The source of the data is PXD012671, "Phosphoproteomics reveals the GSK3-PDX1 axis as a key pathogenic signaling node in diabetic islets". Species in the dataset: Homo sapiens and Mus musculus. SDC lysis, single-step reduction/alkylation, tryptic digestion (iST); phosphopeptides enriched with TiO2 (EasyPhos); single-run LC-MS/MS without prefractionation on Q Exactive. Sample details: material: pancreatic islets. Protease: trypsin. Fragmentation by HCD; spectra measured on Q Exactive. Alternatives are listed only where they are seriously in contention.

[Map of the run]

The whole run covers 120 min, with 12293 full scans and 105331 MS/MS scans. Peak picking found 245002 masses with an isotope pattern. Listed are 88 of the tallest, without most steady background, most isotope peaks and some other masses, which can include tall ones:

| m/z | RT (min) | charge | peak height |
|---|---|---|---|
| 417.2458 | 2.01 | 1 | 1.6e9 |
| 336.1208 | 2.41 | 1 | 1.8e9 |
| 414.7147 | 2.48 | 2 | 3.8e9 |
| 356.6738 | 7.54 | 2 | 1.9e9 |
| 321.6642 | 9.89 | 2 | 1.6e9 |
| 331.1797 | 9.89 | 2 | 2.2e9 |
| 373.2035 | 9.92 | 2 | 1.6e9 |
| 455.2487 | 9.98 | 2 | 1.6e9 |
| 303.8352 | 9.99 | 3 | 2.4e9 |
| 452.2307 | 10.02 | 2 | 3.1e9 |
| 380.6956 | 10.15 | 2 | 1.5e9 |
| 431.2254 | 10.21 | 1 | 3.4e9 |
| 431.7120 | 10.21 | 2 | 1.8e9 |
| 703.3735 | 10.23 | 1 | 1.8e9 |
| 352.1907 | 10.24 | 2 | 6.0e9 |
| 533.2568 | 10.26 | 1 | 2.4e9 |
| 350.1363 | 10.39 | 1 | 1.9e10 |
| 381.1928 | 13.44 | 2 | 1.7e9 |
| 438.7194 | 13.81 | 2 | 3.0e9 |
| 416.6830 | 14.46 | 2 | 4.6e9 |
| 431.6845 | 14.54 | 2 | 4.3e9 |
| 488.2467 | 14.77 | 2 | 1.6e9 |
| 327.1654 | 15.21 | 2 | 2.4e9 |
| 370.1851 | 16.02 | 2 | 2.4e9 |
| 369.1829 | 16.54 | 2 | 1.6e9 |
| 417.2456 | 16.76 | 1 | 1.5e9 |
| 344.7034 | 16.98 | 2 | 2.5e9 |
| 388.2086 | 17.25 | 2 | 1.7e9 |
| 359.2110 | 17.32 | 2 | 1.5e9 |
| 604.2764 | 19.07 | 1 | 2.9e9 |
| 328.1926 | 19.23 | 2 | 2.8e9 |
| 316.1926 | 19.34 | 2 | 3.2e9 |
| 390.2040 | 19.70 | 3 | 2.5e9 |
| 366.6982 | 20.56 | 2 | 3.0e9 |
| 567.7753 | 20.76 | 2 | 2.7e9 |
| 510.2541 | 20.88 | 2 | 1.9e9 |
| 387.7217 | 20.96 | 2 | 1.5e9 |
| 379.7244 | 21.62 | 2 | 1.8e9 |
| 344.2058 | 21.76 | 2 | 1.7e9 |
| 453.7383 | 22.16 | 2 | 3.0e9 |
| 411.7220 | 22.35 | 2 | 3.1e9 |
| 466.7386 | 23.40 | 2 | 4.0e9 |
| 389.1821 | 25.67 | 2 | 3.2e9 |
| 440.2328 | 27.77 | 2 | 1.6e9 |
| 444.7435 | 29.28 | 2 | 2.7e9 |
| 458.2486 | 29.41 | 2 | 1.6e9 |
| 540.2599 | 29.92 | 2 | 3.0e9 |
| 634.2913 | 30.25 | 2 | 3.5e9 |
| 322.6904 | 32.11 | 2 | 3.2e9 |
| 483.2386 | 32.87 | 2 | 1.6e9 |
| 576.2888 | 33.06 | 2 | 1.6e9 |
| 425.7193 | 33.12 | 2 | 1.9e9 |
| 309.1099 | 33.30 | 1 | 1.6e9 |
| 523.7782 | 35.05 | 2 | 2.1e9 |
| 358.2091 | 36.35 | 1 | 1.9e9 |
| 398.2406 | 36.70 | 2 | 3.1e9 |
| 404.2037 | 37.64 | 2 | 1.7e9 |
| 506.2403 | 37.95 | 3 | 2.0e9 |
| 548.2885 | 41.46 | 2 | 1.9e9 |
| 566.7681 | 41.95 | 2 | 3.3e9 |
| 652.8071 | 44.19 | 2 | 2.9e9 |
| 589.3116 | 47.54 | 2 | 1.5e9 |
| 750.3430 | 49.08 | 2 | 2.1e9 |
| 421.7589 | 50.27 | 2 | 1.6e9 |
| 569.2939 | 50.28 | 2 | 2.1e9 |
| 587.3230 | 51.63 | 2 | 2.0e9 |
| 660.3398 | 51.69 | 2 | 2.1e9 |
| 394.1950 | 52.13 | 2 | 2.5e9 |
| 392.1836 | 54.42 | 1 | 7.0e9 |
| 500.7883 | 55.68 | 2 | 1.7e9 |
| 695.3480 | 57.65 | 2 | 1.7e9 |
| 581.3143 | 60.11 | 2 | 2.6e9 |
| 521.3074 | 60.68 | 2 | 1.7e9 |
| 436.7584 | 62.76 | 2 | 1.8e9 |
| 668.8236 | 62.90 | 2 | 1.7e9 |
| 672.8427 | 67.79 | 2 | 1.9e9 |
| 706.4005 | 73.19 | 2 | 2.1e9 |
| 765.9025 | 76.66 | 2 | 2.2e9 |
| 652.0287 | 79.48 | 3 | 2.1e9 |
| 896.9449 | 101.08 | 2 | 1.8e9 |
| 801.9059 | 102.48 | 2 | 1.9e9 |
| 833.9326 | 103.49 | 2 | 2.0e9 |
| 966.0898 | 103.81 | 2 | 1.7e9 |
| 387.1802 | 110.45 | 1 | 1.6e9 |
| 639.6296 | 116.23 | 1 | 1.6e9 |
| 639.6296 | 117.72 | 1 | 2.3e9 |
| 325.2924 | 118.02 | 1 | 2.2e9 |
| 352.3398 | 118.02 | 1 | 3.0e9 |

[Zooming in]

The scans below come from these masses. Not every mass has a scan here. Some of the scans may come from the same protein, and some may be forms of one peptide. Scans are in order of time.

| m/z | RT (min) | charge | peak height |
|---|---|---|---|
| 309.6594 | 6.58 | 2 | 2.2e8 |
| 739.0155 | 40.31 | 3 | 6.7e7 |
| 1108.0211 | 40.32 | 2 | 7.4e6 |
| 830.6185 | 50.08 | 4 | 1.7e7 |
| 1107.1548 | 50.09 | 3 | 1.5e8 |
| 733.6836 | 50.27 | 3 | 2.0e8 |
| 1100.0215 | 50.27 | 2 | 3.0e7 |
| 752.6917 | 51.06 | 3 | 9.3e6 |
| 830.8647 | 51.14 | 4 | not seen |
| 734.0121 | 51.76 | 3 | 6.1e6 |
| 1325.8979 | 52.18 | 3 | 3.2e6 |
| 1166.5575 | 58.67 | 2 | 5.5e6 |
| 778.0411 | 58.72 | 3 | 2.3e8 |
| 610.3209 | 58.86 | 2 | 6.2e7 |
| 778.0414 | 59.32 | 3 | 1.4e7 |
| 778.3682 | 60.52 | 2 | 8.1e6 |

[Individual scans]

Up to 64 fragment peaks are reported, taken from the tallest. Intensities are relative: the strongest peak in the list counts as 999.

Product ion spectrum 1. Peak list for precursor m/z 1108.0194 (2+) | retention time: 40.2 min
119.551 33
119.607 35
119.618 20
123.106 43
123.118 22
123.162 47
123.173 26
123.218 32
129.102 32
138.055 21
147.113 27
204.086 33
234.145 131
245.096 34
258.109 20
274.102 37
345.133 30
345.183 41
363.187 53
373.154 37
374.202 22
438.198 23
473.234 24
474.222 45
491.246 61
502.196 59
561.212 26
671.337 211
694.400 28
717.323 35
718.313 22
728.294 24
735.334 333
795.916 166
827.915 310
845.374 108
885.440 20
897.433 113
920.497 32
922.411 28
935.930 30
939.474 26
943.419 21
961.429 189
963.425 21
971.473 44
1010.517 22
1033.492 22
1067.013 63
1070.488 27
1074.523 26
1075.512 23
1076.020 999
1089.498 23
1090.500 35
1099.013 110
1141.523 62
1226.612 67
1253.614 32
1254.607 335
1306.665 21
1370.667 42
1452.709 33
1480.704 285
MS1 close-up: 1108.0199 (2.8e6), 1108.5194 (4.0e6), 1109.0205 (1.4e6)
Ion assignments:
mz,ion
147.113,y(1) +K
234.145,y(2) +S
363.187,y(3) +E
491.246,y(4) +Q
735.334,y(6) +PM[Oxidation]
961.429,y(8) +PE
1074.523,y(9) +L
1370.667,y(12) +PQA
827.915,y(15)^2 +GAR
971.473,y(18)^2 +ATD
274.102,b(3) +SGE
561.212,b(6) +ATD
845.374,b(9) +GAR
1070.488,b(11) +PQ
1141.523,b(12) +A
1254.607,b(13) +L
1480.704,b(15) +PE
129.102,y(1)-H2O
473.234,y(4)-H2O
474.222,y(4)-NH3
671.337,y(6)-CH4SO
717.323,y(6)-H2O
718.313,y(6)-NH3
897.433,y(8)-CH4SO
943.419,y(8)-H2O
1010.517,y(9)-CH4SO
1306.665,y(12)-CH4SO
795.916,y(15)-CH4SO^2
939.474,y(18)-CH4SO^2
1226.612,a(13)
1452.709,a(15)
1076.020,prec-CH4SO^2
1099.013,prec-H2O^2
245.096,int(PM[Oxidation])
258.109,int(QE)
373.154,int(PM[Oxidation]Q)
502.196,int(EPM[Oxidation]Q)
728.294,int(PEPM[Oxidation]QE)
Peptide call: SGEATDGARPQALPEPM[Oxidation]QESK
P(correct): 0.99

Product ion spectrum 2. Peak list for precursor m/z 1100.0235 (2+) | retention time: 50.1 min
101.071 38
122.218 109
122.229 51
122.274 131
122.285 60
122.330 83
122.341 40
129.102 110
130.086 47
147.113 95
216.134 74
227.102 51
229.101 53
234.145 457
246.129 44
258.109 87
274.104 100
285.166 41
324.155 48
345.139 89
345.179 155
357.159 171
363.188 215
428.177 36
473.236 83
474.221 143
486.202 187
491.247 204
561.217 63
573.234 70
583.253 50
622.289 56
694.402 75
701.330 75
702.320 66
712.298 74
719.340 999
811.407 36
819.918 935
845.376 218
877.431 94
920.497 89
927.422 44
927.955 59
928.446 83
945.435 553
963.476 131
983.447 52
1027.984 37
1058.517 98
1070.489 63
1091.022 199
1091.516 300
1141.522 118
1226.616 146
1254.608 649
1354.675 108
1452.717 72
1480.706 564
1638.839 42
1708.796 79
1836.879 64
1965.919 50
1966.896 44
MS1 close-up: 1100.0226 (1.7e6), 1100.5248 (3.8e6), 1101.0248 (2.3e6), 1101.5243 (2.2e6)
Relative to scan 1, the neutral mass is about 15.99 Da lighter. Recurring here: that scan's b(11), b(12), b(13), b(15), y(1), y(2), y(3) and y(4). Moved by the same mass, divided by the ion's charge: that scan's y(6) to 719.340, y(8) to 945.435, y(9) to 1058.517, y(12) to 1354.675, y(15)^2 to 819.918.
Ion assignments:
mz,ion
147.113,y(1) +K
234.145,y(2) +S
363.188,y(3) +E
491.247,y(4) +Q
622.289,y(5) +M
719.340,y(6) +P
945.435,y(8) +PE
1058.517,y(9) +L
1354.675,y(12) +PQA
1638.839,y(15) +GAR
819.918,y(15)^2
877.431,y(16)^2 +D
927.955,y(17)^2 +T
963.476,y(18)^2 +A
274.104,b(3) +SGE
345.139,b(4) +A
561.217,b(6) +TD
845.376,b(9) +GAR
1070.489,b(11) +PQ
1141.522,b(12) +A
1254.608,b(13) +L
1480.706,b(15) +PE
1708.796,b(17) +PM
983.447,b(19)^2 +QE
129.102,y(1)-H2O
130.086,y(1)-NH3
216.134,y(2)-H2O
345.179,y(3)-H2O
473.236,y(4)-H2O
474.221,y(4)-NH3
701.330,y(6)-H2O
702.320,y(6)-NH3
927.422,y(8)-H2O
811.407,y(15)-NH3^2
428.177,b(5)-H2O
1226.616,a(13)
1452.717,a(15)
1091.022,prec-H2O^2
1091.516,prec-NH3^2
227.102,int(PE)
229.101,int(PM)
258.109,int(QE)
285.166,int(GAR)
324.155,int(PEP)
357.159,int(PMQ)
486.202,int(EPMQ)
573.234,int(PMQES)
583.253,int(PEPMQ)
712.298,int(PEPMQE)
101.071,imm. Q
Peptide call: SGEATDGARPQALPEPMQESK
P(correct): 0.99

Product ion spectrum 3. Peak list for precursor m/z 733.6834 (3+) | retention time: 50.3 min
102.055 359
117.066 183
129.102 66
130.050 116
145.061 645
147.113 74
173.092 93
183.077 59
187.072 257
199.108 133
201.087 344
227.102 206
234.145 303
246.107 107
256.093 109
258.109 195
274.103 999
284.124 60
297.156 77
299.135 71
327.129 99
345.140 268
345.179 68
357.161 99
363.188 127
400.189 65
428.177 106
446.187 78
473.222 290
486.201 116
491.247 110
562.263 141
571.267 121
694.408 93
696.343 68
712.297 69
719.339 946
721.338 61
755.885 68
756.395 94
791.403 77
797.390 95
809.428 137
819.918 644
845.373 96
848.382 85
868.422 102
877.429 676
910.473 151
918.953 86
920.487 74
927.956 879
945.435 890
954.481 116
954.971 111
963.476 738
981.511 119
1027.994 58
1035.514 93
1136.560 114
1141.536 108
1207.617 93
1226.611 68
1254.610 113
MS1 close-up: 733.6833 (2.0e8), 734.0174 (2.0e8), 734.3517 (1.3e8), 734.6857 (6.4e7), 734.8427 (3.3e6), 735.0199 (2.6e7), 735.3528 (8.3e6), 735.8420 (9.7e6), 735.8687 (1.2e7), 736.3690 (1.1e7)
Same neutral mass as scan 2, at another charge and at about the same time. Recurring here: that scan's y(3), y(4), y(6), y(8), y(15)^2, y(16)^2, y(17)^2 and y(18)^2.
Ion assignments:
mz,ion
147.113,y(1) +K
234.145,y(2) +S
363.188,y(3) +E
491.247,y(4) +Q
719.339,y(6) +PM
848.382,y(7) +E
945.435,y(8) +P
473.222,y(8)^2
755.885,y(13)^2
791.403,y(14)^2 +A
819.918,y(15)^2 +G
877.429,y(16)^2 +D
927.956,y(17)^2 +T
963.476,y(18)^2 +A
1027.994,y(19)^2 +E
145.061,b(2) +SG
274.103,b(3) +E
345.140,b(4) +A
446.187,b(5) +T
845.373,b(9)
571.267,b(12)^2 +PQA
1254.610,b(13) +L
129.102,y(1)-H2O
345.179,y(3)-H2O
173.092,y(3)-H2O^2
868.422,y(16)-H2O^2
918.953,y(17)-H2O^2
256.093,b(3)-H2O
327.129,b(4)-H2O
428.177,b(5)-H2O
562.263,b(12)-H2O^2
117.066,a(2)
246.107,a(3)
1226.611,a(13)
183.077,int(EA-H2O)
187.072,int(GE)
199.108,int(PE-CO)
201.087,int(EA)
227.102,int(PE)
258.109,int(QE)
297.156,int(PQA)
357.161,int(PMQ)
486.201,int(EPMQ)
712.297,int(PEPMQE)
102.055,imm. E
Peptide call: SGEATDGARPQALPEPMQESK
P(correct): 0.99

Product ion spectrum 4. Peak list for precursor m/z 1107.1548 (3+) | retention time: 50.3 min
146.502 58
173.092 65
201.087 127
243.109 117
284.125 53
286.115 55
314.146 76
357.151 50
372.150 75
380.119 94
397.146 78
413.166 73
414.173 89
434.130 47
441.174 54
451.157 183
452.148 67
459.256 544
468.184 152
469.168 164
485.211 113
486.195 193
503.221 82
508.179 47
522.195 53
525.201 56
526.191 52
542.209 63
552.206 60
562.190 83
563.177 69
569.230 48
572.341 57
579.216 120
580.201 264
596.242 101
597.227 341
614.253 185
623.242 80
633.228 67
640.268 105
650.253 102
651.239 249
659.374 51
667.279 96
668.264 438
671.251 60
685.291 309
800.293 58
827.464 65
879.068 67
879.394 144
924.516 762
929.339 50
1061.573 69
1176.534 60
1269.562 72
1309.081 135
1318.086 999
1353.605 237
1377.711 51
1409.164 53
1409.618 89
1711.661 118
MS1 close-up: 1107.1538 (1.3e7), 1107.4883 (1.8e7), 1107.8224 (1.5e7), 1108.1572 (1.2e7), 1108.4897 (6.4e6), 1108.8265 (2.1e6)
Ion assignments:
mz,ion
459.256,y(4)
572.341,y(5) +L
659.374,y(6) +S
827.464,y(8) +PA
924.516,y(9) +P
1061.573,y(10) +H
1377.711,y(13) +TNT
1176.534,y(21)^2
1269.562,y(23)^2 +GE
1318.086,y(24)^2 +P
1353.605,y(25)^2 +A
201.087,b(2) +AE
372.150,b(4) +GN
486.195,b(5) +N
614.253,b(6) +Q
685.291,b(7) +A
1309.081,y(24)-H2O^2
468.184,b(5)-H2O
469.168,b(5)-NH3
596.242,b(6)-H2O
597.227,b(6)-NH3
667.279,b(7)-H2O
668.264,b(7)-NH3
173.092,a(2)
243.109,int(NQ)
284.125,int(PGE)
286.115,int(GNN)
314.146,int(NQA)
357.151,int(NNQ)
413.166,int(PGEE)
414.173,int(GNNQ)
542.209,int(PGEEE)
671.251,int(PGEEEE)
Peptide call: AEGNNQAPGEEEEEEEEATNTHPPASLPSQK
P(correct): 0.90

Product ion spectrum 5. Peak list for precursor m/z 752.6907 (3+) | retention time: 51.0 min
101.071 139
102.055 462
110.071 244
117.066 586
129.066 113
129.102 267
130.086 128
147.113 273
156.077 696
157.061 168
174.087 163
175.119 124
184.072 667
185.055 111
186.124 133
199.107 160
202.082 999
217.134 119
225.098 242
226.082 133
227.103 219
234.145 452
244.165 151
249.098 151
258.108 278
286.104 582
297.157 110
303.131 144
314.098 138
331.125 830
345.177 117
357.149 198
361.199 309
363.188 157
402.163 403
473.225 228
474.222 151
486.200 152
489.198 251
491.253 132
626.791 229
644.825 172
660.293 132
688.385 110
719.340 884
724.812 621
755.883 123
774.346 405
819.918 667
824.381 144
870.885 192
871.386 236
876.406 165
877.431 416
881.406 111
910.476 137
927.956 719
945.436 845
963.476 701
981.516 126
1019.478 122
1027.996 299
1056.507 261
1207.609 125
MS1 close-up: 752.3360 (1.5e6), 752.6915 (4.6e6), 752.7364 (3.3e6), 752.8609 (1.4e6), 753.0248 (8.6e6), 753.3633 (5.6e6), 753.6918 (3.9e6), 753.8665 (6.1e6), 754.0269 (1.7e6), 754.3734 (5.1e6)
Compared with scan 2, the neutral mass is about 57.02 Da heavier. Shared peaks include that scan's y(2), y(3), y(6), y(8), y(15)^2, y(16)^2, y(17)^2 and y(18)^2. Shifted by that mass: scan 2's b(3) to 331.125, b(4) to 402.163.
Ion assignments:
mz,ion
147.113,y(1) +K
234.145,y(2) +S
363.188,y(3) +E
719.340,y(6) +PMQ
945.436,y(8) +PE
473.225,y(8)^2
755.883,y(13)^2
819.918,y(15)^2 +GA
877.431,y(16)^2 +D
927.956,y(17)^2 +T
963.476,y(18)^2 +A
1027.996,y(19)^2 +E
1056.507,y(20)^2 +G
202.082,b(2) +[Carbamidomethyl]-SG
331.125,b(3) +E
402.163,b(4) +A
129.102,y(1)-H2O
130.086,y(1)-NH3
345.177,y(3)-H2O
474.222,y(4)-NH3
1019.478,y(19)-NH3^2
184.072,b(2)-H2O
117.066,a(1)
174.087,a(2)
303.131,a(3)
129.066,int(GA)
199.107,int(PE-CO)
227.103,int(PE)
258.108,int(QE)
297.157,int(PQA)
486.200,int(EPMQ)
101.071,imm. Q
102.055,imm. E
Peptide call: [Carbamidomethyl]-SGEATDGARPQALPEPMQESK
P(correct): 0.90

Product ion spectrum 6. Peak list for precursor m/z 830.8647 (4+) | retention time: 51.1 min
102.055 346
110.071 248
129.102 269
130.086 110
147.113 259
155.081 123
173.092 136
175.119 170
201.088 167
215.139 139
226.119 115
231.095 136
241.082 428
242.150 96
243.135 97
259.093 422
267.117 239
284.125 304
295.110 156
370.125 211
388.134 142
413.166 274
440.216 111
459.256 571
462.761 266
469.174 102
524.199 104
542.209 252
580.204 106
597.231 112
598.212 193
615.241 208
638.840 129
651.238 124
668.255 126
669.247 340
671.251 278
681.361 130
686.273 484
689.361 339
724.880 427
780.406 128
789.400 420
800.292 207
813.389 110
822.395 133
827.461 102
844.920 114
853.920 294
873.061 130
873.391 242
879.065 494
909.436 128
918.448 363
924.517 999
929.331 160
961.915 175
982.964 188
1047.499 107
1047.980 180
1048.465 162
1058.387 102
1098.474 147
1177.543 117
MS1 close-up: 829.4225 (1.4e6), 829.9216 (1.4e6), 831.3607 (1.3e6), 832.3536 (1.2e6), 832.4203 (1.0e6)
Against scan 4, this peptide measures about 0.99 Da heavier. The peaks in common include scan 4's b(2), y(4), y(8) and y(9). Moved by the same mass: that scan's b(6) to 615.241, b(7) to 686.273.
Ion assignments:
mz,ion
147.113,y(1) +K
459.256,y(4) +PSQ
827.461,y(8)
924.517,y(9) +P
462.761,y(9)^2
638.840,y(12)^2 +NTH
689.361,y(13)^2 +T
724.880,y(14)^2 +A
789.400,y(15)^2 +E
853.920,y(16)^2 +E
918.448,y(17)^2 +E
982.964,y(18)^2 +E
1047.499,y(19)^2 +E
879.065,y(24)^3
201.088,b(2) +AE
615.241,b(6)
686.273,b(7) +A
129.102,y(1)-H2O
130.086,y(1)-NH3
780.406,y(15)-H2O^2
844.920,y(16)-H2O^2
909.436,y(17)-H2O^2
469.174,b(5)-H2O
597.231,b(6)-H2O
598.212,b(6)-NH3
668.255,b(7)-H2O
669.247,b(7)-NH3
173.092,a(2)
155.081,int(PG)
226.119,int(APG)
241.082,int(EE-H2O)
259.093,int(EE)
284.125,int(PGE)
370.125,int(EEE-H2O)
388.134,int(EEE)
413.166,int(PGEE)
542.209,int(PGEEE)
671.251,int(PGEEEE)
102.055,imm. E
110.071,imm. H
Peptide call: AEGN[Deamidated]NQAPGEEEEEEEEATNTHPPASLPSQK
P(correct): 0.50
Competing matches: AEGNN[Deamidated]QAPGEEEEEEEEATNTHPPASLPSQK (confidence 0.25); AEGNNQ[Deamidated]APGEEEEEEEEATNTHPPASLPSQK (confidence 0.15)
The peaks do not settle the modification site.

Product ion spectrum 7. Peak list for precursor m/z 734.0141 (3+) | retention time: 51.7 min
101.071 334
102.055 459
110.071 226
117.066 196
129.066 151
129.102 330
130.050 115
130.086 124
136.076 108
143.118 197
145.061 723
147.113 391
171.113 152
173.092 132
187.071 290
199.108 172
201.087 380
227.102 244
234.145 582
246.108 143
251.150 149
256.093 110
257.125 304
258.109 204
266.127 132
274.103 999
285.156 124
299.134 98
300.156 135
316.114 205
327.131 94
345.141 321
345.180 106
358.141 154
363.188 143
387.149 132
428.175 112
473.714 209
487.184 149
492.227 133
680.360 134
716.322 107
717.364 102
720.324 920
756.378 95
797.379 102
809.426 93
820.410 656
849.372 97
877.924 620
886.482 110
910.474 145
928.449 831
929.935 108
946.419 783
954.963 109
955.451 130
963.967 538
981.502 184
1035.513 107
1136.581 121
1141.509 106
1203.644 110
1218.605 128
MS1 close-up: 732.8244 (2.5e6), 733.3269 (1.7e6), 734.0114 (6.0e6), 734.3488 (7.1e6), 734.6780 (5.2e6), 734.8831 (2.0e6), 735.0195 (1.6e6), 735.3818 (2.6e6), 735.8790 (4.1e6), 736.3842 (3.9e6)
Relative to scan 2, this peptide measures about 0.99 Da heavier. Shared peaks include that scan's b(3), b(4), y(1), y(2) and y(3). Moved by the same mass, divided by the ion's charge: that scan's y(4) to 492.227, y(6) to 720.324, y(8) to 946.419, y(15)^2 to 820.410, y(16)^2 to 877.924.
Ion assignments:
mz,ion
147.113,y(1) +K
234.145,y(2) +S
363.188,y(3) +E
492.227,y(4) +Q[Deamidated]
720.324,y(6) +PM
849.372,y(7) +E
946.419,y(8) +P
473.714,y(8)^2
756.378,y(13)^2
820.410,y(15)^2 +GA
877.924,y(16)^2 +D
928.449,y(17)^2 +T
963.967,y(18)^2 +A
145.061,b(2) +SG
274.103,b(3) +E
345.141,b(4) +A
129.102,y(1)-H2O
130.086,y(1)-NH3
345.180,y(3)-H2O
173.092,y(3)-H2O^2
954.963,y(18)-H2O^2
955.451,y(18)-NH3^2
256.093,b(3)-H2O
327.131,b(4)-H2O
428.175,b(5)-H2O
117.066,a(2)
246.108,a(3)
129.066,int(GA)
187.071,int(GE)
199.108,int(PE-CO)
201.087,int(EA)
227.102,int(PE)
258.109,int(GEA)
358.141,int(EPM)
487.184,int(EPMQ[Deamidated])
101.071,imm. Q
102.055,imm. E
Peptide call: SGEATDGARPQALPEPMQ[Deamidated]ESK
P(correct): 0.99

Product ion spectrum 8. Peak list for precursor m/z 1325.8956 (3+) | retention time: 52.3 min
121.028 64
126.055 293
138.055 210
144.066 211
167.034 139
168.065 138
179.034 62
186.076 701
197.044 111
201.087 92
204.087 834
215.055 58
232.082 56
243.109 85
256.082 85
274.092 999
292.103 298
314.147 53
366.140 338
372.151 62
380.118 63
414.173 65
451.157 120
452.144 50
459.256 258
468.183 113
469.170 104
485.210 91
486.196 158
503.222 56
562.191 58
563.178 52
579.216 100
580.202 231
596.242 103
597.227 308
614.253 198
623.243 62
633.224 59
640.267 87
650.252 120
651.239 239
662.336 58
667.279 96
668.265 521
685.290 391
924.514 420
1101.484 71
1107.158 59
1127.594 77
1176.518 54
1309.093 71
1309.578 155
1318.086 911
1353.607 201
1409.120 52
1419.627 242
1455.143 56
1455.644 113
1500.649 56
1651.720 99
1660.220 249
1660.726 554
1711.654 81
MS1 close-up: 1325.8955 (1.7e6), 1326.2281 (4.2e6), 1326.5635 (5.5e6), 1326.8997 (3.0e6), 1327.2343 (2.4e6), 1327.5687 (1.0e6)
Ion assignments: none made
Peptide call: no confident match

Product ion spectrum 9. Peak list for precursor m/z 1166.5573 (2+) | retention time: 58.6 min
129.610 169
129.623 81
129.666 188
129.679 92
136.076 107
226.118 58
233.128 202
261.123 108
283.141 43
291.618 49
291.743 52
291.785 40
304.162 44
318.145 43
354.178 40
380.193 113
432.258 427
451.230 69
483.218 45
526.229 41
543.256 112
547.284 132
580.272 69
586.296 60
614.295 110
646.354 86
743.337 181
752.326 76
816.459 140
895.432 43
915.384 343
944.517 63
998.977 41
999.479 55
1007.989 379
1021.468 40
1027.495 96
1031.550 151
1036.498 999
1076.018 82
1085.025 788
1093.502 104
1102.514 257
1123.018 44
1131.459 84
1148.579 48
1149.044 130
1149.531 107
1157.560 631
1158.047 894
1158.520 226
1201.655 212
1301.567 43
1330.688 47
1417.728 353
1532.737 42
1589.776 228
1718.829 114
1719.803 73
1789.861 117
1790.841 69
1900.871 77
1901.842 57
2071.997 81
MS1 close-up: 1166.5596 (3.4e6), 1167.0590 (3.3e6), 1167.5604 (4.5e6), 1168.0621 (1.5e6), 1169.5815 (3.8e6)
Ion assignments:
mz,ion
432.258,y(3) +REK
547.284,y(4) +D
646.354,y(5) +V
816.459,y(7) +GL
944.517,y(8) +Q
1031.550,y(9) +S
1201.655,y(11) +GL
1330.688,y(12) +E
1417.728,y(13) +S
1589.776,y(15) +GD
1718.829,y(16) +E
1789.861,y(17) +A
895.432,y(17)^2
1007.989,y(19)^2 +PQ
2071.997,y(20) +G
1036.498,y(20)^2
1085.025,y(21)^2 +P
261.123,b(2) +YP
318.145,b(3) +G
543.256,b(5) +PQ
614.295,b(6) +A
743.337,b(7) +E
915.384,b(9) +GD
1131.459,b(11) +SE
1301.567,b(13) +GL
1900.871,b(19)
1093.502,b(21)^2 +RE
998.977,y(19)-H2O^2
999.479,y(19)-NH3^2
1027.495,y(20)-H2O^2
1076.018,y(21)-H2O^2
526.229,b(5)-NH3
233.128,a(2)
586.296,a(6)
1157.560,prec-H2O^2
1158.047,prec-NH3^2
226.118,int(PQ)
283.141,int(GPQ)
354.178,int(GPQA)
380.193,int(PGPQ)
451.230,int(PGPQA)
483.218,int(PQAEG)
580.272,int(PGPQAE)
136.076,imm. Y
Peptide call: YPGPQAEGDSEGLSQGLVDREK
P(correct): 0.99

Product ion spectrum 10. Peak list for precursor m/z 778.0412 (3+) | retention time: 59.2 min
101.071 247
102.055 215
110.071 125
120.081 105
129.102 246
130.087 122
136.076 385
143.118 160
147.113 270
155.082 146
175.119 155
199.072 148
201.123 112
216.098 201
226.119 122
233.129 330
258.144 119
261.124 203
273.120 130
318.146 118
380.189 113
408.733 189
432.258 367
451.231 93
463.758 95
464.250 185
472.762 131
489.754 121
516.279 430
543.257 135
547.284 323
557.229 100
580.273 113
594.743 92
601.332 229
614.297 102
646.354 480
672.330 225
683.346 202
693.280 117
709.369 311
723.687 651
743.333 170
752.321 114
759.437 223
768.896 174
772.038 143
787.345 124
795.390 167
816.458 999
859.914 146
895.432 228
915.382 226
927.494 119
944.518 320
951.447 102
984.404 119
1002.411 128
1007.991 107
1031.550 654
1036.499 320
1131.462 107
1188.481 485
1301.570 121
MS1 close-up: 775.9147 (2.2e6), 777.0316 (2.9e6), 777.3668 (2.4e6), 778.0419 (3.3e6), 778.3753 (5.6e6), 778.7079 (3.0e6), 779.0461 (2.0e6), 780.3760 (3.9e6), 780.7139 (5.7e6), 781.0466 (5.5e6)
Same neutral mass as scan 9, at another charge. The peaks in common include scan 9's y(4), y(5), y(7), y(8), y(9), y(17)^2, y(19)^2 and y(20)^2.
Ion assignments:
mz,ion
147.113,y(1) +K
432.258,y(3) +RE
547.284,y(4) +D
646.354,y(5) +V
759.437,y(6) +L
816.458,y(7) +G
408.733,y(7)^2
944.518,y(8) +Q
472.762,y(8)^2
1031.550,y(9) +S
516.279,y(9)^2
601.332,y(11)^2 +GL
709.369,y(13)^2 +SE
795.390,y(15)^2 +GD
859.914,y(16)^2 +E
895.432,y(17)^2 +A
1007.991,y(19)^2 +PQ
672.330,y(19)^3
1036.499,y(20)^2 +G
723.687,y(21)^3 +P
261.124,b(2) +YP
318.146,b(3) +G
543.257,b(5) +PQ
614.297,b(6) +A
743.333,b(7) +E
915.382,b(9) +GD
1002.411,b(10) +S
1131.462,b(11) +E
1188.481,b(12) +G
1301.570,b(13) +L
129.102,y(1)-H2O
130.087,y(1)-NH3
258.144,y(2)-H2O
927.494,y(8)-NH3
463.758,y(8)-H2O^2
464.250,y(8)-NH3^2
984.404,b(10)-H2O
233.129,a(2)
772.038,prec-H2O^3
155.082,int(PG)
201.123,int(LS)
216.098,int(SQ)
226.119,int(PQ)
273.120,int(SQG)
451.231,int(PGPQA)
580.273,int(PGPQAE)
101.071,imm. Q
102.055,imm. E
136.076,imm. Y
Peptide call: YPGPQAEGDSEGLSQGLVDREK
P(correct): 0.85
Competing matches: PYGPQAEGDSEGLSQGLVDREK (confidence 0.10)
The peaks leave doubt about the order of one residue pair.

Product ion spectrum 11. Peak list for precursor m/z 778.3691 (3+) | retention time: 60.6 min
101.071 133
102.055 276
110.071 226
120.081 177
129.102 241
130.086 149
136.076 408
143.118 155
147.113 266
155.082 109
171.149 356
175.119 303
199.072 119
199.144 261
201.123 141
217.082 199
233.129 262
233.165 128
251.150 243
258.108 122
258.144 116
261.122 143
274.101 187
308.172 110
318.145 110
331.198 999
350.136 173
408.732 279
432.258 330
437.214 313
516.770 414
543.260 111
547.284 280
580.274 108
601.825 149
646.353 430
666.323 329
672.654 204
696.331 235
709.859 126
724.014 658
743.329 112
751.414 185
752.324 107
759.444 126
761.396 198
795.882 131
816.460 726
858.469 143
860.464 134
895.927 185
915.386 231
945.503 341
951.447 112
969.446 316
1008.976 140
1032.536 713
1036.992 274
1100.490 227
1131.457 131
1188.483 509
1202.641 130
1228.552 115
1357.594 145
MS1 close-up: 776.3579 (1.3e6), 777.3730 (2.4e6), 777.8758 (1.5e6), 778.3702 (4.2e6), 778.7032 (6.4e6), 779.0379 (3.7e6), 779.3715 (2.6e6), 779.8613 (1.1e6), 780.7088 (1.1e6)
Compared with scan 10, the neutral mass is about 0.98 Da heavier. The peaks in common include scan 10's b(12), y(1), y(3), y(4), y(5), y(6), y(7) and y(7)^2. Shifted by that mass, divided by the ion's charge: scan 10's y(8) to 945.503, y(9) to 1032.536, y(9)^2 to 516.770, y(11)^2 to 601.825, y(13)^2 to 709.859.
Ion assignments:
mz,ion
147.113,y(1) +K
432.258,y(3) +RE
547.284,y(4) +D
646.353,y(5) +V
759.444,y(6) +L
816.460,y(7) +G
408.732,y(7)^2
945.503,y(8) +Q[Deamidated]
1032.536,y(9) +S
516.770,y(9)^2
1202.641,y(11) +GL
601.825,y(11)^2
709.859,y(13)^2 +SE
795.882,y(15)^2 +GD
895.927,y(17)^2 +AE
672.654,y(19)^3 +PQ
1036.992,y(20)^2 +G
724.014,y(21)^3 +P
261.122,b(2) +YP
318.145,b(3) +G
543.260,b(5) +PQ
915.386,b(9)
1131.457,b(11) +SE
1188.483,b(12) +G
129.102,y(1)-H2O
130.086,y(1)-NH3
258.144,y(2)-H2O
951.447,y(18)-NH3^2
233.129,a(2)
155.082,int(PG)
199.072,int(SE-H2O)
201.123,int(LS)
217.082,int(SE)
258.108,int(AEG)
274.101,int(SEG)
580.274,int(PGPQAE)
101.071,imm. Q
102.055,imm. E
136.076,imm. Y
Peptide call: YPGPQAEGDSEGLSQ[Deamidated]GLVDREK
P(correct): 0.99

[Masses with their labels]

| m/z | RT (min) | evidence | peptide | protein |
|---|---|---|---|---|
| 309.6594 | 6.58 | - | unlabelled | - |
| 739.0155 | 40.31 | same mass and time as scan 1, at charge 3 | SGEATDGARPQALPEPM[Oxidation]QESK | CHGA |
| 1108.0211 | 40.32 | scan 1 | SGEATDGARPQALPEPM[Oxidation]QESK | CHGA |
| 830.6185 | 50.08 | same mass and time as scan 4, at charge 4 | AEGNNQAPGEEEEEEEEATNTHPPASLPSQK | CHGA |
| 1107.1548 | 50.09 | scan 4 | AEGNNQAPGEEEEEEEEATNTHPPASLPSQK | CHGA |
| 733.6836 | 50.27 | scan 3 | SGEATDGARPQALPEPMQESK | CHGA |
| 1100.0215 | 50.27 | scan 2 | SGEATDGARPQALPEPMQESK | CHGA |
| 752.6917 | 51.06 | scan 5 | [Carbamidomethyl]-SGEATDGARPQALPEPMQESK | CHGA |
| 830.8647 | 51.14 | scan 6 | AEGN[Deamidated]NQAPGEEEEEEEEATNTHPPASLPSQK (site uncertain) | CHGA |
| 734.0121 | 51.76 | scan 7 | SGEATDGARPQALPEPMQ[Deamidated]ESK | CHGA |
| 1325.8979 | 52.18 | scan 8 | unlabelled | - |
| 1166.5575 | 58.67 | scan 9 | YPGPQAEGDSEGLSQGLVDREK | CHGA |
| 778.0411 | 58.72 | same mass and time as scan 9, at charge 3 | YPGPQAEGDSEGLSQGLVDREK | CHGA |
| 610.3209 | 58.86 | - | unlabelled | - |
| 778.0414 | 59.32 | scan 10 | YPGPQAEGDSEGLSQGLVDREK | CHGA |
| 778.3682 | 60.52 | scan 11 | YPGPQAEGDSEGLSQ[Deamidated]GLVDREK | CHGA |

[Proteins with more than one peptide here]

- Scans 1, 2, 3, 4, 5, 6, 7, 9, 10 and 11: 3 peptides of Chromogranin-A (CHGA, P10645). These scans cover residues 142-215 of its 457 residues.